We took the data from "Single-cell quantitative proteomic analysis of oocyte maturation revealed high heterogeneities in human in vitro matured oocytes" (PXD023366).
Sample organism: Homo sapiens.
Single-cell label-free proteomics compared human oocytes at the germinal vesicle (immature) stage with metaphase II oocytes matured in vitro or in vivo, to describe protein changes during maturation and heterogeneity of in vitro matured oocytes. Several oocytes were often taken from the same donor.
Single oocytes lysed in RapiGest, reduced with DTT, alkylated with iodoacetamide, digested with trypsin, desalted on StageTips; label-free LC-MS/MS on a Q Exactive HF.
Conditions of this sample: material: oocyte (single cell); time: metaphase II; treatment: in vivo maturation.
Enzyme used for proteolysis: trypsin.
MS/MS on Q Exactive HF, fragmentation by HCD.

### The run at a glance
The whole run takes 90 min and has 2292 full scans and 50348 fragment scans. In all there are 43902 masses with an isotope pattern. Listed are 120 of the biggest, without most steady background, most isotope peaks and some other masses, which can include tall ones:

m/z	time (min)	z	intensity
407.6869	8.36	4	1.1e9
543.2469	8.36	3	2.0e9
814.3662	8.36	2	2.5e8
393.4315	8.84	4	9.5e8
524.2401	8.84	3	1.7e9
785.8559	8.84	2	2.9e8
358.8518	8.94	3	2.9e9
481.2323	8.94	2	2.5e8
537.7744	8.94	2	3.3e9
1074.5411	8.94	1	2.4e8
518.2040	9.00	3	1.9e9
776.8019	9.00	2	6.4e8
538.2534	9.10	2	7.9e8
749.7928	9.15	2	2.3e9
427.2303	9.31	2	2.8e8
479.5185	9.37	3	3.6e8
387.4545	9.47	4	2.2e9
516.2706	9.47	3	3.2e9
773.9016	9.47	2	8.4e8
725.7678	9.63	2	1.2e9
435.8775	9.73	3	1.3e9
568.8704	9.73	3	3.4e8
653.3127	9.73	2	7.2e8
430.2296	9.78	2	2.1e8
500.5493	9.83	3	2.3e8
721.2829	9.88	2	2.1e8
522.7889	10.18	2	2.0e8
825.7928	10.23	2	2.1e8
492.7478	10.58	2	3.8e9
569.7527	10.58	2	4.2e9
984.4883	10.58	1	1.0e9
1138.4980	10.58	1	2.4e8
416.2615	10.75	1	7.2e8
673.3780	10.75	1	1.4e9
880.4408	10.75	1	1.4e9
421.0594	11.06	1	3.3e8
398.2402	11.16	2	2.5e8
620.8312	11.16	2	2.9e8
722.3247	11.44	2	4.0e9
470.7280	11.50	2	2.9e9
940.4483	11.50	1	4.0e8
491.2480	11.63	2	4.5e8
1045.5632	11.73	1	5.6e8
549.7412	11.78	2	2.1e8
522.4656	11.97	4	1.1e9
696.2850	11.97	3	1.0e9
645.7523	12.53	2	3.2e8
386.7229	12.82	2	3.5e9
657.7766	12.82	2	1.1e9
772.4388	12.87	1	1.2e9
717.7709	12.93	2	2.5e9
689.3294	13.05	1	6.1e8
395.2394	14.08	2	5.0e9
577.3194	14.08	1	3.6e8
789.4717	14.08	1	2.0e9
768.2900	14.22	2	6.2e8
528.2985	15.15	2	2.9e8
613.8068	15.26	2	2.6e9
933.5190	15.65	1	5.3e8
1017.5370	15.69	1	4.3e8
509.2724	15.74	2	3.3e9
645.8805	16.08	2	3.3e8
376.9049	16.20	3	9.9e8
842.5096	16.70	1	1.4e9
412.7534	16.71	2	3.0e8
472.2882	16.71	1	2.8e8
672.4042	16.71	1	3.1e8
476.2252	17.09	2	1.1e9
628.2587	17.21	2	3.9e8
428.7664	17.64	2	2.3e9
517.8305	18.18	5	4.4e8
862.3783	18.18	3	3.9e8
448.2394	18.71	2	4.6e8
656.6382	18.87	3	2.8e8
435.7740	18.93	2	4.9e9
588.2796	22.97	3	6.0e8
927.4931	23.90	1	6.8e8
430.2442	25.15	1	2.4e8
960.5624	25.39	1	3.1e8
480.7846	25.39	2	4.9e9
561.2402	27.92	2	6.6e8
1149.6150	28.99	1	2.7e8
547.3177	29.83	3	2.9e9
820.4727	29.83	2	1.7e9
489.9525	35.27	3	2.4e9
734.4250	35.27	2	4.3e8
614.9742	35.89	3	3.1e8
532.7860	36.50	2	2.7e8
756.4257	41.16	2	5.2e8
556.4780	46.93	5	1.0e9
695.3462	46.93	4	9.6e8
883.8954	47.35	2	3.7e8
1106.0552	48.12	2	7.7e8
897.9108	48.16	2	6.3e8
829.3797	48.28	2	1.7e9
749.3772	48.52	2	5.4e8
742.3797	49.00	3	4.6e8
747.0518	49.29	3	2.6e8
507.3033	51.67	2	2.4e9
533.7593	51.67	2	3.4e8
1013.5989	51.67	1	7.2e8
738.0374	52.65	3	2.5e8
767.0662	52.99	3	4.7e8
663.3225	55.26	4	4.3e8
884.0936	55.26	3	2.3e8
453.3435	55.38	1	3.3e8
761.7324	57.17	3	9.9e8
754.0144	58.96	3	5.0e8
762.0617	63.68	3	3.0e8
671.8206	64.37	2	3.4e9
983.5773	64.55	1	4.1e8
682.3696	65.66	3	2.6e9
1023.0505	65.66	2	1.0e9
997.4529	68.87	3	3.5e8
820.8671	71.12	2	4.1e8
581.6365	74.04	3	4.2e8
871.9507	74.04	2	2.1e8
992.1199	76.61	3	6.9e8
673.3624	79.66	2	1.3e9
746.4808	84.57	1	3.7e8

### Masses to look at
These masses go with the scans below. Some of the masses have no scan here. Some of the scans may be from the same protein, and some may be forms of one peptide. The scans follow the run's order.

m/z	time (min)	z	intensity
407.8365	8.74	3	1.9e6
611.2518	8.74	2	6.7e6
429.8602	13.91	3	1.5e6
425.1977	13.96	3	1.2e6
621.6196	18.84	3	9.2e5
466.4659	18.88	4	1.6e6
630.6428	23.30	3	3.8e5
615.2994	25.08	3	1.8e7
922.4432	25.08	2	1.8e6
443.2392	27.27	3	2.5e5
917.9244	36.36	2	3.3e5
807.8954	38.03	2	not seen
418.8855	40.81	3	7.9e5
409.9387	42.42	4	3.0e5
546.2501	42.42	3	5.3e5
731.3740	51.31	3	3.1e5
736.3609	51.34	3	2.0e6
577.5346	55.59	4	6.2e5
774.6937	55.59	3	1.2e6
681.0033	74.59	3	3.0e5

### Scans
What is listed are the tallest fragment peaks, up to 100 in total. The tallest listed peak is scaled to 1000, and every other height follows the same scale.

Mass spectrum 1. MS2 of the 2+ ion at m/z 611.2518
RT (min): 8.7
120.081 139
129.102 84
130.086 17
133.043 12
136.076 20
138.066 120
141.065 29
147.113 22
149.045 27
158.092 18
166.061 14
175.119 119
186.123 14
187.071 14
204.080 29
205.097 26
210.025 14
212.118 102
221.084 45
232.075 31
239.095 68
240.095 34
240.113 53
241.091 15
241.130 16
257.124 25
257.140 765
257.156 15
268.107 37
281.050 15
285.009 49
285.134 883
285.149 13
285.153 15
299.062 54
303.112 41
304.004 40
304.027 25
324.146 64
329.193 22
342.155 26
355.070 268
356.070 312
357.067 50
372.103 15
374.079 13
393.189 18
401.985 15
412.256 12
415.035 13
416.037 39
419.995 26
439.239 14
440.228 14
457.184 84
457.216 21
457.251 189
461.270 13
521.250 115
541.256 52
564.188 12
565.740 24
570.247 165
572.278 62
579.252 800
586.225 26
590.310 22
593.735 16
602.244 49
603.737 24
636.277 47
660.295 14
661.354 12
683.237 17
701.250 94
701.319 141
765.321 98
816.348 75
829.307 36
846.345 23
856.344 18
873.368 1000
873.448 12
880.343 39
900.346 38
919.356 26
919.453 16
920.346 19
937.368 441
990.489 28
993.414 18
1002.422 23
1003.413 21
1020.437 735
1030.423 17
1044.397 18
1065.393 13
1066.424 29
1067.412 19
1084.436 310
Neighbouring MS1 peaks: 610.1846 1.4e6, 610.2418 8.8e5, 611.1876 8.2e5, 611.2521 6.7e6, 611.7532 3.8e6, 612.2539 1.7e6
Marked peaks:
175.12	y1
393.19	y3
521.25	y4
636.28	y5
765.32	y6
880.34	y7
937.37	y8
1084.44	y9
285.13	b2
342.16	b3
457.18	b4
586.23	b5
701.25	b6
829.31	b7
900.35	b8
158.09	y1-NH3
329.19	y3-CH4SO
457.25	y4-CH4SO
572.28	y5-CH4SO
701.32	y6-CH4SO
816.35	y7-CH4SO
873.37	y8-CH4SO
919.36	y8-H2O
920.35	y8-NH3
1020.44	y9-CH4SO
1066.42	y9-H2O
1067.41	y9-NH3
324.15	b3-H2O
683.24	b6-H2O
257.14	a2
579.25	prec-CH4SO^2
602.24	prec-H2O^2
120.08	immonium F
Candidate sequences:
#1 HFGDEDQAM(ox)R | 99%
Source protein: NACHT, LRR and PYD domains-containing protein 2 (NLRP2, Q9NX02) (or a close relative)

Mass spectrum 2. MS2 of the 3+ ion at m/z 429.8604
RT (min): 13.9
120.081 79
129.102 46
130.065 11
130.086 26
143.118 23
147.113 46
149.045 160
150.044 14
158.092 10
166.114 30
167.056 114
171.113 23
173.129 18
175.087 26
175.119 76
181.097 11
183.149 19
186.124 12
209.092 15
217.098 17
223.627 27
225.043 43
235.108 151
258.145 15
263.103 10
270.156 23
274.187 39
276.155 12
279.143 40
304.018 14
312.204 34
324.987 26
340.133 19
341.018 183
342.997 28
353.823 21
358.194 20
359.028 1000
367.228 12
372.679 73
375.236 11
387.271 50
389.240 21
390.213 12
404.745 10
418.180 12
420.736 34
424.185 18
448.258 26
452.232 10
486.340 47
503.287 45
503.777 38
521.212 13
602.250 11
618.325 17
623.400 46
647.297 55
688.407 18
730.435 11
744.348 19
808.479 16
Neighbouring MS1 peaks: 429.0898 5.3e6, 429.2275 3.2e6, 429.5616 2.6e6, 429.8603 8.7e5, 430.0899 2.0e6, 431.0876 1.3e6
Marked peaks: none made
Candidate sequences: unknown

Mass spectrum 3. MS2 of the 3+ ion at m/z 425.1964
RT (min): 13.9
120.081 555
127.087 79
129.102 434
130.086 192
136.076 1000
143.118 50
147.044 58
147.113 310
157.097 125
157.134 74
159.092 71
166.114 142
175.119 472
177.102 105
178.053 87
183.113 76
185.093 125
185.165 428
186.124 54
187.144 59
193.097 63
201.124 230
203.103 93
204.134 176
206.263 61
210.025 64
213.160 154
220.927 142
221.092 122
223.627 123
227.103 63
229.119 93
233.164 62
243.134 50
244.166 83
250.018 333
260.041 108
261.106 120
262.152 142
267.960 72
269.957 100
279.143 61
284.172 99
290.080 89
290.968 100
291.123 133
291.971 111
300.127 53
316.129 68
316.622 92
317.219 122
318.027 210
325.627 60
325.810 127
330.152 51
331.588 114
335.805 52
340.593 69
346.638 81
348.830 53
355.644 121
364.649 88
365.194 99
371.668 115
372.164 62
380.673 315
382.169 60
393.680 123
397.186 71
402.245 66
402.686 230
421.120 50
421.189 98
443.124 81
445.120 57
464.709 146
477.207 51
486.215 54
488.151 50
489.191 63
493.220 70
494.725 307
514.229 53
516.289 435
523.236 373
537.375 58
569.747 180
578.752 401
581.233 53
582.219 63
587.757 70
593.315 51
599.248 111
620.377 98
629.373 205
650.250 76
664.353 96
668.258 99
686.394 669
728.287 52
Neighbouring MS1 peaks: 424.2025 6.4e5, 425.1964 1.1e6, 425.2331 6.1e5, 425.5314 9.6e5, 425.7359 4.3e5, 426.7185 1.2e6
Marked peaks:
175.12	y1
166.11	y2^2
599.25	y4
300.13	y4^2
728.29	y5
364.65	y5^2
421.19	y6^2
494.73	y7^2
330.15	y7^3
523.24	y8^2
587.76	y9^2
229.12	b2
581.23	y4-H2O
582.22	y4-NH3
291.12	y4-H2O^2
355.64	y5-H2O^2
486.22	y7-NH3^2
514.23	y8-H2O^2
578.75	y9-H2O^2
201.12	a2
120.08	immonium F
Candidate sequences:
#1 VEGFLEEDRR with an aluminium ion in place of three protons (+23.958 Da) (unlocalised) | 90%
Source protein: NACHT, LRR and PYD domains-containing protein 2 (NLRP2, Q9NX02) (or a close relative)

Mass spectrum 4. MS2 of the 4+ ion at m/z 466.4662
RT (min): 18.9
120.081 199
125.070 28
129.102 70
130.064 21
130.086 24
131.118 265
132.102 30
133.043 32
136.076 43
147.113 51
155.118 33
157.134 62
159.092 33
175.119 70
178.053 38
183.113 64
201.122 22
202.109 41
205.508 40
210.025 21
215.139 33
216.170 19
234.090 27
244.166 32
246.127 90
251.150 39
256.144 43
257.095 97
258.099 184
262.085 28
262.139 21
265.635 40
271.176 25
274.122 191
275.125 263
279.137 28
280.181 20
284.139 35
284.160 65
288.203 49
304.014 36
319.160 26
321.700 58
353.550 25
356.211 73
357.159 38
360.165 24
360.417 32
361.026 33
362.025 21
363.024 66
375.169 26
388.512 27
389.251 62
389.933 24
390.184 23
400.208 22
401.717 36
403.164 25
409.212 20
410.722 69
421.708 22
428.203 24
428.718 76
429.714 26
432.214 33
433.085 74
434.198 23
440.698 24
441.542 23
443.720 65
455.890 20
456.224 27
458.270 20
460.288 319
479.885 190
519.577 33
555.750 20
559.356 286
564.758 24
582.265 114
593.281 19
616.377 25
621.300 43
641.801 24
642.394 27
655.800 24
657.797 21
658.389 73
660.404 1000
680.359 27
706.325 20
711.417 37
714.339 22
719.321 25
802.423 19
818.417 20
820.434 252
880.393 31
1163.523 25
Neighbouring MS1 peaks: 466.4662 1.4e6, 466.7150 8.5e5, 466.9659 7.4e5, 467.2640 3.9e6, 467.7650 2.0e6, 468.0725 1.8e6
Marked peaks:
132.10	y1
279.14	y2
275.13	b2
593.28	b10^2
441.54	b11^3
719.32	b12^2
479.89	b12^3
215.14	y2-CH4SO
120.08	immonium F
159.09	immonium W
Candidate sequences:
#1 HHPWAERPSSHDFM(ox)I | 90%
Source protein: NACHT, LRR and PYD domains-containing protein 2 (NLRP2, Q9NX02)
Likely co-fragmented peptide: LC(cam)TVATLR (2+), giving y1 175.12, b2 274.12, y2 288.20, b3 375.17, y3 389.25, y4 460.29, y5 559.36, y6 660.40, y7 820.43

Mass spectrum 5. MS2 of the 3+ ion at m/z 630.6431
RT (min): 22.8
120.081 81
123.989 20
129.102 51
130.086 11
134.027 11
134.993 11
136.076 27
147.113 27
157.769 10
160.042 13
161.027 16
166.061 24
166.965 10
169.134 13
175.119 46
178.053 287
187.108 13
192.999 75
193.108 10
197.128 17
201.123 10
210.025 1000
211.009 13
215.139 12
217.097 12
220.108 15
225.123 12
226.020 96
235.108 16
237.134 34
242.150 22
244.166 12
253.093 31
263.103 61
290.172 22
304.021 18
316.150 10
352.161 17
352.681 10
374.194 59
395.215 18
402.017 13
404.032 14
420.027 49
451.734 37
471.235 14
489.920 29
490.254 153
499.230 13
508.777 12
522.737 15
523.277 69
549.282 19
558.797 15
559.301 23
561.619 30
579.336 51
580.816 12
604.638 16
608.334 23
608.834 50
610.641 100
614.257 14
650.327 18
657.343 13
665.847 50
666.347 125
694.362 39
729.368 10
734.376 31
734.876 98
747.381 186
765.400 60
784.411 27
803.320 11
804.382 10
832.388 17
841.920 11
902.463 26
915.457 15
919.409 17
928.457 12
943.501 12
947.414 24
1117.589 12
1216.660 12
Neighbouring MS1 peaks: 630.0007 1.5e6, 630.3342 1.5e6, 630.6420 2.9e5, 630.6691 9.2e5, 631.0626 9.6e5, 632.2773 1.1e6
Marked peaks:
175.12	y1
549.28	y4
650.33	y5
747.38	y6
374.19	y6^2
943.50	y8
242.15	b2
832.39	b7
947.41	b8
522.74	b9^2
729.37	y6-H2O
225.12	b2-NH3
Candidate sequences:
#1 LQM(ox)EKGEDPVPTC(cam)LTR | 90%
Source protein: NACHT, LRR and PYD domains-containing protein 2 (NLRP2, Q9NX02) (or a close relative)

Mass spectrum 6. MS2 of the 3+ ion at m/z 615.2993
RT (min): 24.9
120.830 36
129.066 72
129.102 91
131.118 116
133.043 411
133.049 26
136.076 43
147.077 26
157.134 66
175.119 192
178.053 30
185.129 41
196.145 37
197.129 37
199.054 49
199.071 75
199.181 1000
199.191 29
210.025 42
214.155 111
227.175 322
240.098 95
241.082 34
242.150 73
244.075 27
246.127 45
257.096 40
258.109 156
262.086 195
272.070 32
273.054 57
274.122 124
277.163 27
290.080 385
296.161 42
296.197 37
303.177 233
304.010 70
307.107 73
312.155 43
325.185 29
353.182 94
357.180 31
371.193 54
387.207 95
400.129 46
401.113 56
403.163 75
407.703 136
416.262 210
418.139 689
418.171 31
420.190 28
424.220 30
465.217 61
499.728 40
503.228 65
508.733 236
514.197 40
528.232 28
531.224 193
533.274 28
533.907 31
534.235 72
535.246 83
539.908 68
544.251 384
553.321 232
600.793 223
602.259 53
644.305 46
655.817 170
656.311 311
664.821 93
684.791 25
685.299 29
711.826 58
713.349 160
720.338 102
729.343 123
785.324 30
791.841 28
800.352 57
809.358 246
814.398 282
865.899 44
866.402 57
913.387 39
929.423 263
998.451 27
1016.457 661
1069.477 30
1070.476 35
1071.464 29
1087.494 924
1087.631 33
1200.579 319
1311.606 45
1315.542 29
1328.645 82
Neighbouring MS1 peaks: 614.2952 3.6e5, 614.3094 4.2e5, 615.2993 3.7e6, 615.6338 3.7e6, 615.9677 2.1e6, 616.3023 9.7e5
Marked peaks:
175.12	y1
303.18	y2
416.26	y3
553.32	y4
277.16	y4^2
713.35	y5
357.18	y5^2
814.40	y6
407.70	y6^2
929.42	y7
465.22	y7^2
1016.46	y8
508.73	y8^2
1087.49	y9
544.25	y9^2
1200.58	y10
600.79	y10^2
1328.65	y11
664.82	y11^2
729.34	y12^2
809.36	y13^2
539.91	y13^3
865.90	y14^2
227.18	b2
387.21	b3
644.31	b5
998.45	y8-H2O
499.73	y8-H2O^2
1069.48	y9-H2O
1070.48	y9-NH3
535.25	y9-H2O^2
1311.61	y11-NH3
655.82	y11-H2O^2
656.31	y11-NH3^2
720.34	y12-H2O^2
800.35	y13-H2O^2
199.18	a2
157.13	int(IA-CO)
185.13	int(IA)
214.16	int(QI-CO)
240.10	int(EQ-H2O)
242.15	int(QI)
244.08	int(TC(cam)-H2O)
246.13	int(LC(cam)-CO)
258.11	int(EQ)
262.09	int(TC(cam))
272.07	int(C(cam)E-H2O)
274.12	int(LC(cam))
290.08	int(C(cam)E)
353.18	int(EQI-H2O)
371.19	int(EQI)
400.13	int(C(cam)EQ-H2O)
403.16	int(LC(cam)E)
418.14	int(C(cam)EQ)
531.22	int(LC(cam)EQ)
133.04	immonium C(cam)
866.40	y14^2 M+1
Candidate sequences:
#1 ILC(cam)EQIASDTC(cam)HLQR | 99%
Source protein: NACHT, LRR and PYD domains-containing protein 2 (NLRP2, Q9NX02)

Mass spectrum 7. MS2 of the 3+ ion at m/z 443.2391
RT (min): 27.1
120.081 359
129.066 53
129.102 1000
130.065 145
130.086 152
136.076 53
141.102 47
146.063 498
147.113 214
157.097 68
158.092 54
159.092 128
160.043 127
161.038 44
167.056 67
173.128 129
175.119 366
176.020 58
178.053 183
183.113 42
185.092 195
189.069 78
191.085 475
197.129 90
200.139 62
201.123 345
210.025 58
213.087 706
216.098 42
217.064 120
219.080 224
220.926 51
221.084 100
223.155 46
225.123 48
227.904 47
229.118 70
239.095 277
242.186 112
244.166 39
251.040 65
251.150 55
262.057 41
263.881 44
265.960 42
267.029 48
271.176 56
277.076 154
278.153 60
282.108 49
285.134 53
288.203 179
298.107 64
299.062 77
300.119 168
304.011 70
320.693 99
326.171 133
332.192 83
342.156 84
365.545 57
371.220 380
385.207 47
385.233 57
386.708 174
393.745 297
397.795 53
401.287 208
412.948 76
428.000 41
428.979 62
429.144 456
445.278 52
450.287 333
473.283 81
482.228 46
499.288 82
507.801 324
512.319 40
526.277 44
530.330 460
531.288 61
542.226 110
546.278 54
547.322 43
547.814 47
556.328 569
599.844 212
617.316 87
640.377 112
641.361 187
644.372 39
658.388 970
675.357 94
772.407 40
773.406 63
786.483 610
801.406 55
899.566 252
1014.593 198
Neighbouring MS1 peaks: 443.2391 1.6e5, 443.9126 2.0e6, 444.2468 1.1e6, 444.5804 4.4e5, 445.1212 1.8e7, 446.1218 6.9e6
Marked peaks:
175.12	y1
288.20	y2
401.29	y3
530.33	y4
658.39	y5
786.48	y6
393.75	y6^2
899.57	y7
450.29	y7^2
1014.59	y8
507.80	y8^2
556.33	y9^2
371.22	y9^3
217.06	b2
429.14	b4
542.23	b5
158.09	y1-NH3
271.18	y2-NH3
512.32	y4-H2O
640.38	y5-H2O
641.36	y5-NH3
320.69	y5-H2O^2
385.23	y6-NH3^2
499.29	y8-NH3^2
547.32	y9-H2O^2
547.81	y9-NH3^2
189.07	a2
282.11	int(S(-h2o)PD)
326.17	int(PDI)
Candidate sequences:
#1 M(ox)S(-h2o)PDIKQELLR | 90%
Source protein: NACHT, LRR and PYD domains-containing protein 2 (NLRP2, Q9NX02)

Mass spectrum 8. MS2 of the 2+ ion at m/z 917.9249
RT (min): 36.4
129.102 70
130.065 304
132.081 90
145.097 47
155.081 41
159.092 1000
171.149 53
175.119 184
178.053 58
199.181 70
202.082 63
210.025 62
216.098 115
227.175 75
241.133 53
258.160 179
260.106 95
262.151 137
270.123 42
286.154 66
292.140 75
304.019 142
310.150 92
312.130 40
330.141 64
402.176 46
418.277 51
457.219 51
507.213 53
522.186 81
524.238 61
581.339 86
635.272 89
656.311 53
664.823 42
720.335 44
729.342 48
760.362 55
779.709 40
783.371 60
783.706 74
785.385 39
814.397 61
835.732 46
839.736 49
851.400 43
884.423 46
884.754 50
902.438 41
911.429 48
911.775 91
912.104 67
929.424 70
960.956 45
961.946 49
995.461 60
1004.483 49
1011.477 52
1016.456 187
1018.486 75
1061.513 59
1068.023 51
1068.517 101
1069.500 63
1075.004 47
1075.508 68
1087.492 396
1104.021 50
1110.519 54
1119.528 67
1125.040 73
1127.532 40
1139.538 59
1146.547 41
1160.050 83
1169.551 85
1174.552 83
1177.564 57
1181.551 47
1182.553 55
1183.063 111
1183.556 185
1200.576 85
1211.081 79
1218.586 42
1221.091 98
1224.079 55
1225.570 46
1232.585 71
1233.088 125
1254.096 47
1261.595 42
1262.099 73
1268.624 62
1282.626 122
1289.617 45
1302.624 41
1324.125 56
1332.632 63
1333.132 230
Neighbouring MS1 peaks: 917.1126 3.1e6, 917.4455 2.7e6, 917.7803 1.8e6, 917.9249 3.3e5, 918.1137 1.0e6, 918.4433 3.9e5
Relative to scan 6, this peptide measures about 9.04 Da lighter. Recurring here: that scan's y1, y6, y7, y8, y9, y10, y11^2 and y12^2. Shifted by that mass: that scan's b5 to 635.27.
Marked peaks:
175.12	y1
814.40	y6
929.42	y7
1016.46	y8
1087.49	y9
1200.58	y10
664.82	y11^2
729.34	y12^2
227.18	b2
507.21	b4
635.27	b5
1183.56	y10-NH3
656.31	y11-NH3^2
720.34	y12-H2O^2
199.18	a2
522.19	int(LC(triox)EQ)
Candidate sequences:
#1 ILC(triox)EQIASDTC(cam)HLQR | 90%
Source protein: NACHT, LRR and PYD domains-containing protein 2 (NLRP2, Q9NX02)

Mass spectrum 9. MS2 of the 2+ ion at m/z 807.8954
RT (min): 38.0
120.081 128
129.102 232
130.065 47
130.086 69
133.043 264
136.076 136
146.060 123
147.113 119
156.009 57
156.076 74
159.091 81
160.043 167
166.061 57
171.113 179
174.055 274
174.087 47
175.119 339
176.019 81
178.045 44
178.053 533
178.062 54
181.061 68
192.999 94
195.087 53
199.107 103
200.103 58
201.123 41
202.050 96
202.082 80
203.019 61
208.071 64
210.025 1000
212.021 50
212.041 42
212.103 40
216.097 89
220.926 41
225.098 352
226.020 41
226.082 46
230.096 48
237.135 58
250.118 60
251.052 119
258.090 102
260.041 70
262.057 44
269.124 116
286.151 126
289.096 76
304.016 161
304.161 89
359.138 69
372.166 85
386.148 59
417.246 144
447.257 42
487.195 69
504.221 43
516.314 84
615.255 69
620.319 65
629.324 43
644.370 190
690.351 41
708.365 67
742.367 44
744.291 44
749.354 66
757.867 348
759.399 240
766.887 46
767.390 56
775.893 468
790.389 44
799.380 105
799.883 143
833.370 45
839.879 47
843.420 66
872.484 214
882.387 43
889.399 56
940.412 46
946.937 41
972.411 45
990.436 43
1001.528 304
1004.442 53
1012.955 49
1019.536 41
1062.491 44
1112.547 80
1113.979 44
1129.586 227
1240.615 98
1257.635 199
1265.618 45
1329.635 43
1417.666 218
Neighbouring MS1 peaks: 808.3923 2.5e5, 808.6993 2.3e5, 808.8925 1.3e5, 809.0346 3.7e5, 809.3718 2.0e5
Marked peaks:
175.12	y1
304.16	y2
417.25	y3
1329.64	y11
286.15	b2
708.37	b6
629.32	y5-CH4SO
843.42	y7-CH4SO
1004.44	y8-H2O
269.12	b2-NH3
690.35	b6-H2O
775.89	prec-CH4SO^2
799.38	prec-NH3^2
799.88	prec-NH3^2 M+1
Candidate sequences:
#1 ERPPLDVDEM(ox)LER | 90%
Source protein: NACHT, LRR and PYD domains-containing protein 2 (NLRP2, Q9NX02)

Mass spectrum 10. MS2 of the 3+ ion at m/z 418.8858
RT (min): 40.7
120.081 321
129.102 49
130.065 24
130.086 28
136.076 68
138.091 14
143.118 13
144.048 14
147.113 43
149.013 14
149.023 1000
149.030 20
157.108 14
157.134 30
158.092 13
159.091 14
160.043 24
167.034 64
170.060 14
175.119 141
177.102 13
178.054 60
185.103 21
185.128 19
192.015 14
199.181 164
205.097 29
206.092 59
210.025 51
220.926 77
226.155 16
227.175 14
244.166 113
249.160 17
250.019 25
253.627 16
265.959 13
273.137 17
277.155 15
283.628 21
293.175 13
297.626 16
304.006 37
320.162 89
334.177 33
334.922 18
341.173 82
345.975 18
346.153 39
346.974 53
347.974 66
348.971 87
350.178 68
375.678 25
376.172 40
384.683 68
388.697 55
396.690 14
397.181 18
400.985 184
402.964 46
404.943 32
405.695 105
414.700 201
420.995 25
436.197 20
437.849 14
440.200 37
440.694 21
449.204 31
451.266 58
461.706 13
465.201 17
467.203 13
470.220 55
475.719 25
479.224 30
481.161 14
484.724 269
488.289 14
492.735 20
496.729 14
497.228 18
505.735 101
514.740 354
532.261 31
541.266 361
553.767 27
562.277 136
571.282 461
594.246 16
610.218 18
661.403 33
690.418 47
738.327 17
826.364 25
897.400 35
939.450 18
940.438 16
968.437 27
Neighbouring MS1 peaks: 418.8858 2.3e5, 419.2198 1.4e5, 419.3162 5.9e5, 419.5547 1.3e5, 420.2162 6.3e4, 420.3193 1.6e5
Marked peaks:
175.12	y1
451.27	y3
661.40	y5
414.70	y6^2
479.22	y7^2
514.74	y8^2
571.28	y9^2
227.18	b2
594.25	b5
157.11	y1-H2O
158.09	y1-NH3
405.70	y6-H2O^2
470.22	y7-H2O^2
505.74	y8-H2O^2
562.28	y9-H2O^2
199.18	a2
481.16	int(LAEE(ca))
136.08	immonium Y
Candidate sequences:
#1 ILAEEPIYIR plus a calcium ion in place of two protons (+37.947 Da), site not determined | 90%
Source protein: NACHT, LRR and PYD domains-containing protein 2 (NLRP2, Q9NX02)

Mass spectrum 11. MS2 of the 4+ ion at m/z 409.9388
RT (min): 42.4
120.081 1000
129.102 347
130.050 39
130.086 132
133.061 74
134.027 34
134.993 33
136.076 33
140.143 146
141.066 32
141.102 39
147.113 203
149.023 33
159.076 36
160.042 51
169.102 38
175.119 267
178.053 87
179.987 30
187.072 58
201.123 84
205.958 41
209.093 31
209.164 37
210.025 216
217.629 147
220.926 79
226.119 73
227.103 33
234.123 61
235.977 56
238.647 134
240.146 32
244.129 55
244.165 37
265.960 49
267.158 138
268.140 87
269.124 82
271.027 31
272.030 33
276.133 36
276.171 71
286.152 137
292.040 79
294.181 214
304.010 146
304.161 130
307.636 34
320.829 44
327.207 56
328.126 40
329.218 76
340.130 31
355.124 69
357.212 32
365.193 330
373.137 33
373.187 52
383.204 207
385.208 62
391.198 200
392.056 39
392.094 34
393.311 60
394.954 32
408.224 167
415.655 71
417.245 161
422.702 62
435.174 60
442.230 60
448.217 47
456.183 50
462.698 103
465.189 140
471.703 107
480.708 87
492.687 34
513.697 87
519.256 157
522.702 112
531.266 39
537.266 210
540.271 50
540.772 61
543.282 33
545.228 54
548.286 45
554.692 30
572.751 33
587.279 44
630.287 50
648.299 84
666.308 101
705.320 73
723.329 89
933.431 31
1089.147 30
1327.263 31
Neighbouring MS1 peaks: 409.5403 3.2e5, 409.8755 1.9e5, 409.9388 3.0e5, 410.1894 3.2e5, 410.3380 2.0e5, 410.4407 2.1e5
Against scan 9, this peptide measures about 21.95 Da heavier. Recurring here: that scan's b2, y1, y2 and y3.
Marked peaks:
175.12	y1
304.16	y2
417.25	y3
548.29	y4
415.66	y6^2
465.19	y7^2
522.70	y8^2
286.15	b2
383.20	b3
545.23	b9^2
456.18	y7-H2O^2
513.70	y8-H2O^2
268.14	b2-H2O
269.12	b2-NH3
365.19	b3-H2O
Candidate sequences:
#1 ERPPLDVDEMLER + a calcium ion in place of two protons (+37.947 Da) (site open) | 90%
Source protein: NACHT, LRR and PYD domains-containing protein 2 (NLRP2, Q9NX02)

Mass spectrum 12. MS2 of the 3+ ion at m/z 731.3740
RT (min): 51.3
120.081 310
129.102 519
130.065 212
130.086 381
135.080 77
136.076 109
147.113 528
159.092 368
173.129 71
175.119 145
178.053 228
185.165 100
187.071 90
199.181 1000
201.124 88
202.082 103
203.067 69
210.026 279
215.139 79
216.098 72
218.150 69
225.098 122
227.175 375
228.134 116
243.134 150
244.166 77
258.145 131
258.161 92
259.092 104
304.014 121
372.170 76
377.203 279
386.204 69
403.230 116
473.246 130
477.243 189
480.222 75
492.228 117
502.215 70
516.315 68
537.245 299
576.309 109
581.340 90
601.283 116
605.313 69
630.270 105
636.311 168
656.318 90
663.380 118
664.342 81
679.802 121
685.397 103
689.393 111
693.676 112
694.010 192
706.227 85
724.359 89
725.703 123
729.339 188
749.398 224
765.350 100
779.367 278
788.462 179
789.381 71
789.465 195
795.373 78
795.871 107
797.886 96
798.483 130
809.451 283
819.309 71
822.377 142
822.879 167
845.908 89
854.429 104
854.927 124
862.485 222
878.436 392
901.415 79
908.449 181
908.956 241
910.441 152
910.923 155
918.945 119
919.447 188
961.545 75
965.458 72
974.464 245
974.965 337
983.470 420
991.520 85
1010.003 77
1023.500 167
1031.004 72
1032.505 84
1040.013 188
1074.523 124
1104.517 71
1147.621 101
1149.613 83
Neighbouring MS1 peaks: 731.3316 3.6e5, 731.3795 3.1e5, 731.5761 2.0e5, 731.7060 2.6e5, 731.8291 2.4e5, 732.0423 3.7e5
Marked peaks:
147.11	y1
377.20	y3
492.23	y4
605.31	y5
797.89	y13^2
854.43	y14^2
918.95	y15^2
983.47	y16^2
1040.01	y17^2
693.68	y17^3
227.18	b2
908.45	b15^2
1023.50	b17^2
129.10	y1-H2O
130.09	y1-NH3
258.15	y2-H2O
724.36	y12-H2O^2
845.91	y14-NH3^2
910.44	y15-NH3^2
974.46	y16-H2O^2
974.97	y16-NH3^2
1031.00	y17-H2O^2
729.34	b12-NH3^2
199.18	a2
725.70	prec-NH3^3
694.01	y17^3 M+1
854.93	y14^2 M+1
908.96	b15^2 M+1
919.45	y15^2 M+1
Candidate sequences:
#1 LLEEIEEKNPQLIIDTEK with a calcium ion in place of two protons (+37.947 Da) (unlocalised) | 90%
Source protein: NACHT, LRR and PYD domains-containing protein 2 (NLRP2, Q9NX02)

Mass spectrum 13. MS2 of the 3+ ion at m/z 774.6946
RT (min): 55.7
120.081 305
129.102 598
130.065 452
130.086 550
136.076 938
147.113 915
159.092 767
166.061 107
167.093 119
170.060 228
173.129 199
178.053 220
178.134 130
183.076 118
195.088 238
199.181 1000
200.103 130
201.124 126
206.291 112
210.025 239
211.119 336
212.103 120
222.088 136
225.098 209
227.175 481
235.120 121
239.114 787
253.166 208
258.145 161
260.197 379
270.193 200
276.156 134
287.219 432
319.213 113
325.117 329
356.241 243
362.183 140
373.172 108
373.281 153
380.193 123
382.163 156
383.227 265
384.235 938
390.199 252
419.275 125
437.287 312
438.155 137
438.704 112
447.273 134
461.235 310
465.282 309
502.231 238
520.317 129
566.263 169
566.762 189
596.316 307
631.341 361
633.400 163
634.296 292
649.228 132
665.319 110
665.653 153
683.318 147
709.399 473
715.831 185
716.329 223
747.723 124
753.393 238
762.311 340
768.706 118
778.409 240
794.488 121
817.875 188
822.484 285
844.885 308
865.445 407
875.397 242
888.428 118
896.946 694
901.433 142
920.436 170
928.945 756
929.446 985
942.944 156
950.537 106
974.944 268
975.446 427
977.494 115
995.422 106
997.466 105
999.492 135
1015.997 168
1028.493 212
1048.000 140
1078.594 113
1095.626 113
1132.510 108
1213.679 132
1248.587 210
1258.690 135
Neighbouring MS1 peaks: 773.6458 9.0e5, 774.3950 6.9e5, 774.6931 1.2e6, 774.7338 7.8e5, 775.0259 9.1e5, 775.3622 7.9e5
Marked peaks:
147.11	y1
276.16	y2
390.20	y3
461.24	y4
631.34	y6
778.41	y7
865.45	y8
1248.59	y11
270.19	b2
384.24	b3
649.23	b5
325.12	b5^2
762.31	b6
875.40	b7
502.23	b8^2
566.26	b10^2
129.10	y1-H2O
130.09	y1-NH3
258.15	y2-H2O
373.17	y3-NH3
715.83	y13-NH3^2
253.17	b2-NH3
356.24	a3
120.08	immonium F
136.08	immonium Y
566.76	b10^2 M+1
716.33	y13-NH3^2 M+1
Candidate sequences:
#1 LRNPDLIQAGYYSFGLANEK + an iron(III) ion in place of three protons (+52.911 Da) (site open) | 90%
Source protein: NACHT, LRR and PYD domains-containing protein 2 (NLRP2, Q9NX02)

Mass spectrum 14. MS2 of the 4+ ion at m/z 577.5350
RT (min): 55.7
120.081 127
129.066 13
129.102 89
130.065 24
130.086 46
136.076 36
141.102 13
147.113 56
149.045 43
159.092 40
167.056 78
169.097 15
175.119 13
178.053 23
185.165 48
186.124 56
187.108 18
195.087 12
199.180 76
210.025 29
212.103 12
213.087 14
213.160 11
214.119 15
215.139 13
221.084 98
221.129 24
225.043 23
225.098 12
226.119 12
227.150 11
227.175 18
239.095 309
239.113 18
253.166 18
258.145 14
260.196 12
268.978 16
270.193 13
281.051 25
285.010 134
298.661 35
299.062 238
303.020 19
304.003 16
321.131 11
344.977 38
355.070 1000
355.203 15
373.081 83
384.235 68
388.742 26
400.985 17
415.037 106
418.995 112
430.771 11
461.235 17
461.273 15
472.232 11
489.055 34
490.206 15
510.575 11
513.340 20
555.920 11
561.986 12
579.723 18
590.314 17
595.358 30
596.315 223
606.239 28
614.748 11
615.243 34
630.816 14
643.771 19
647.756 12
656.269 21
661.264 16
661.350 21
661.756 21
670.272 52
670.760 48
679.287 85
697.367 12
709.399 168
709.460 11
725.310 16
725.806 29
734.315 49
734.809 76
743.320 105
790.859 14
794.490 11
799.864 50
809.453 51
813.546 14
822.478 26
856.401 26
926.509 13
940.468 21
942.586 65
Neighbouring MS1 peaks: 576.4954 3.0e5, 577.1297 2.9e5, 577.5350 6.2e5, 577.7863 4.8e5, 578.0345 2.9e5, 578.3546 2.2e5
Marked peaks:
147.11	y1
643.77	y11^2
743.32	y13^2
799.86	y14^2
856.40	y15^2
270.19	b2
384.24	b3
596.32	b5
298.66	b5^2
709.40	b6
355.20	b6^2
822.48	b7
129.10	y1-H2O
130.09	y1-NH3
149.05	y2-NH3^2
734.32	y13-H2O^2
734.81	y13-NH3^2
790.86	y14-H2O^2
253.17	b2-NH3
794.49	a7
120.08	immonium F
136.08	immonium Y
Candidate sequences:
#1 LRNPDLIQAGYYSFGLANEK + a potassium ion in place of a proton (+37.956 Da) (site open) | 40%
#2 other | 60%
Source protein: NACHT, LRR and PYD domains-containing protein 2 (NLRP2, Q9NX02), if the peptide is right

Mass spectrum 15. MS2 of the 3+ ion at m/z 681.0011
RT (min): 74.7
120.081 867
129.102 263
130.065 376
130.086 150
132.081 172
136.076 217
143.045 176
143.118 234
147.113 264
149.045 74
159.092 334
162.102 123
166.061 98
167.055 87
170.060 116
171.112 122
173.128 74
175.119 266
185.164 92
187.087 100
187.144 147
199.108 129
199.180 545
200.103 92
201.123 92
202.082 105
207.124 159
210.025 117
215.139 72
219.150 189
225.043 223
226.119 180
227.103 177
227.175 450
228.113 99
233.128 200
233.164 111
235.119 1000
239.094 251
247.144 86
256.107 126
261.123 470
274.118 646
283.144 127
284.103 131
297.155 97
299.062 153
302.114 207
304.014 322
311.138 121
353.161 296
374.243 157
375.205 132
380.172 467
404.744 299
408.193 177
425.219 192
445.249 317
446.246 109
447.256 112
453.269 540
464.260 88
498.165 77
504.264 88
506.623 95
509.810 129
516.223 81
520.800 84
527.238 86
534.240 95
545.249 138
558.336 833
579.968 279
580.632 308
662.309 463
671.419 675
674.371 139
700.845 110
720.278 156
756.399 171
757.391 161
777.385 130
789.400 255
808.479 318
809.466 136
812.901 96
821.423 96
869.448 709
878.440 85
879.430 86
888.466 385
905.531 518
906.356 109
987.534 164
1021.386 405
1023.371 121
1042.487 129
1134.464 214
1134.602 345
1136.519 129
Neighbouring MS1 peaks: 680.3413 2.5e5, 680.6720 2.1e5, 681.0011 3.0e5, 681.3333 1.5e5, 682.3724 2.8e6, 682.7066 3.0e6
Marked peaks:
175.12	y1
445.25	y4
558.34	y5
671.42	y6
808.48	y7
404.74	y7^2
905.53	y8
453.27	y8^2
509.81	y9^2
700.85	y12^2
757.39	y13^2
302.11	b2
1023.37	b8
812.90	y14-H2O^2
284.10	b2-H2O
274.12	a2
159.09	immonium W
Candidate sequences:
#1 DWPELQDDIPHILAQAR + an aluminium ion in place of three protons (+23.958 Da) (site open) | 90%
Source protein: NACHT, LRR and PYD domains-containing protein 2 (NLRP2, Q9NX02)

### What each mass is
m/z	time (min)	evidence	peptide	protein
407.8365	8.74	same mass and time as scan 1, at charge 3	HFGDEDQAM(ox)R	NLRP2 (or a close relative)
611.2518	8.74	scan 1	HFGDEDQAM(ox)R	NLRP2 (or a close relative)
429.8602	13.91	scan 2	not assigned	-
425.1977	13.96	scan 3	VEGFLEEDRR with an aluminium ion in place of three protons (+23.958 Da) (unlocalised)	NLRP2 (or a close relative)
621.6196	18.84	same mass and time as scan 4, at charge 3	HHPWAERPSSHDFM(ox)I	NLRP2
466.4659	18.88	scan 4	HHPWAERPSSHDFM(ox)I	NLRP2
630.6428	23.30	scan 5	LQM(ox)EKGEDPVPTC(cam)LTR	NLRP2 (or a close relative)
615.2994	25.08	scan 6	ILC(cam)EQIASDTC(cam)HLQR	NLRP2
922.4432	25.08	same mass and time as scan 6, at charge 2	ILC(cam)EQIASDTC(cam)HLQR	NLRP2
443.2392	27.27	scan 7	M(ox)S(-h2o)PDIKQELLR	NLRP2
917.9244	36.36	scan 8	ILC(triox)EQIASDTC(cam)HLQR	NLRP2
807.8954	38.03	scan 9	ERPPLDVDEM(ox)LER	NLRP2
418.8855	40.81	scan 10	ILAEEPIYIR with a calcium ion in place of two protons (+37.947 Da); the site is not settled	NLRP2
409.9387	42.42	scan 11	ERPPLDVDEMLER + a calcium ion in place of two protons (+37.947 Da) (site open)	NLRP2
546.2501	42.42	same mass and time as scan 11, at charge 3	ERPPLDVDEMLER + a calcium ion in place of two protons (+37.947 Da) (site open)	NLRP2
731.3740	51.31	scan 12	LLEEIEEKNPQLIIDTEK with a calcium ion in place of two protons (+37.947 Da); the site is not settled	NLRP2
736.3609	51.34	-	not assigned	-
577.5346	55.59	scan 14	LRNPDLIQAGYYSFGLANEK, carrying a potassium ion in place of a proton (+37.956 Da) at an undetermined site (only a guess)	NLRP2, if the peptide is right
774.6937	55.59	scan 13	LRNPDLIQAGYYSFGLANEK with an iron(III) ion in place of three protons (+52.911 Da) (unlocalised)	NLRP2
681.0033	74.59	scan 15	DWPELQDDIPHILAQAR + an aluminium ion in place of three protons (+23.958 Da) (site open)	NLRP2

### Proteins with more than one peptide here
- Scans 1, 3, 4, 5, 6, 7, 8, 9, 10, 11, 12, 13 and 15: 11 peptides of NACHT, LRR and PYD domains-containing protein 2 (NLRP2, Q9NX02). These scans cover residues 114-126, 265-281, 346-365, 371-380, 410-425, 545-564, 577-587, 718-732 and 1030-1062 of its 1062 residues. 3 of the peptides could also come from a close relative. Scan 14 may belong here too.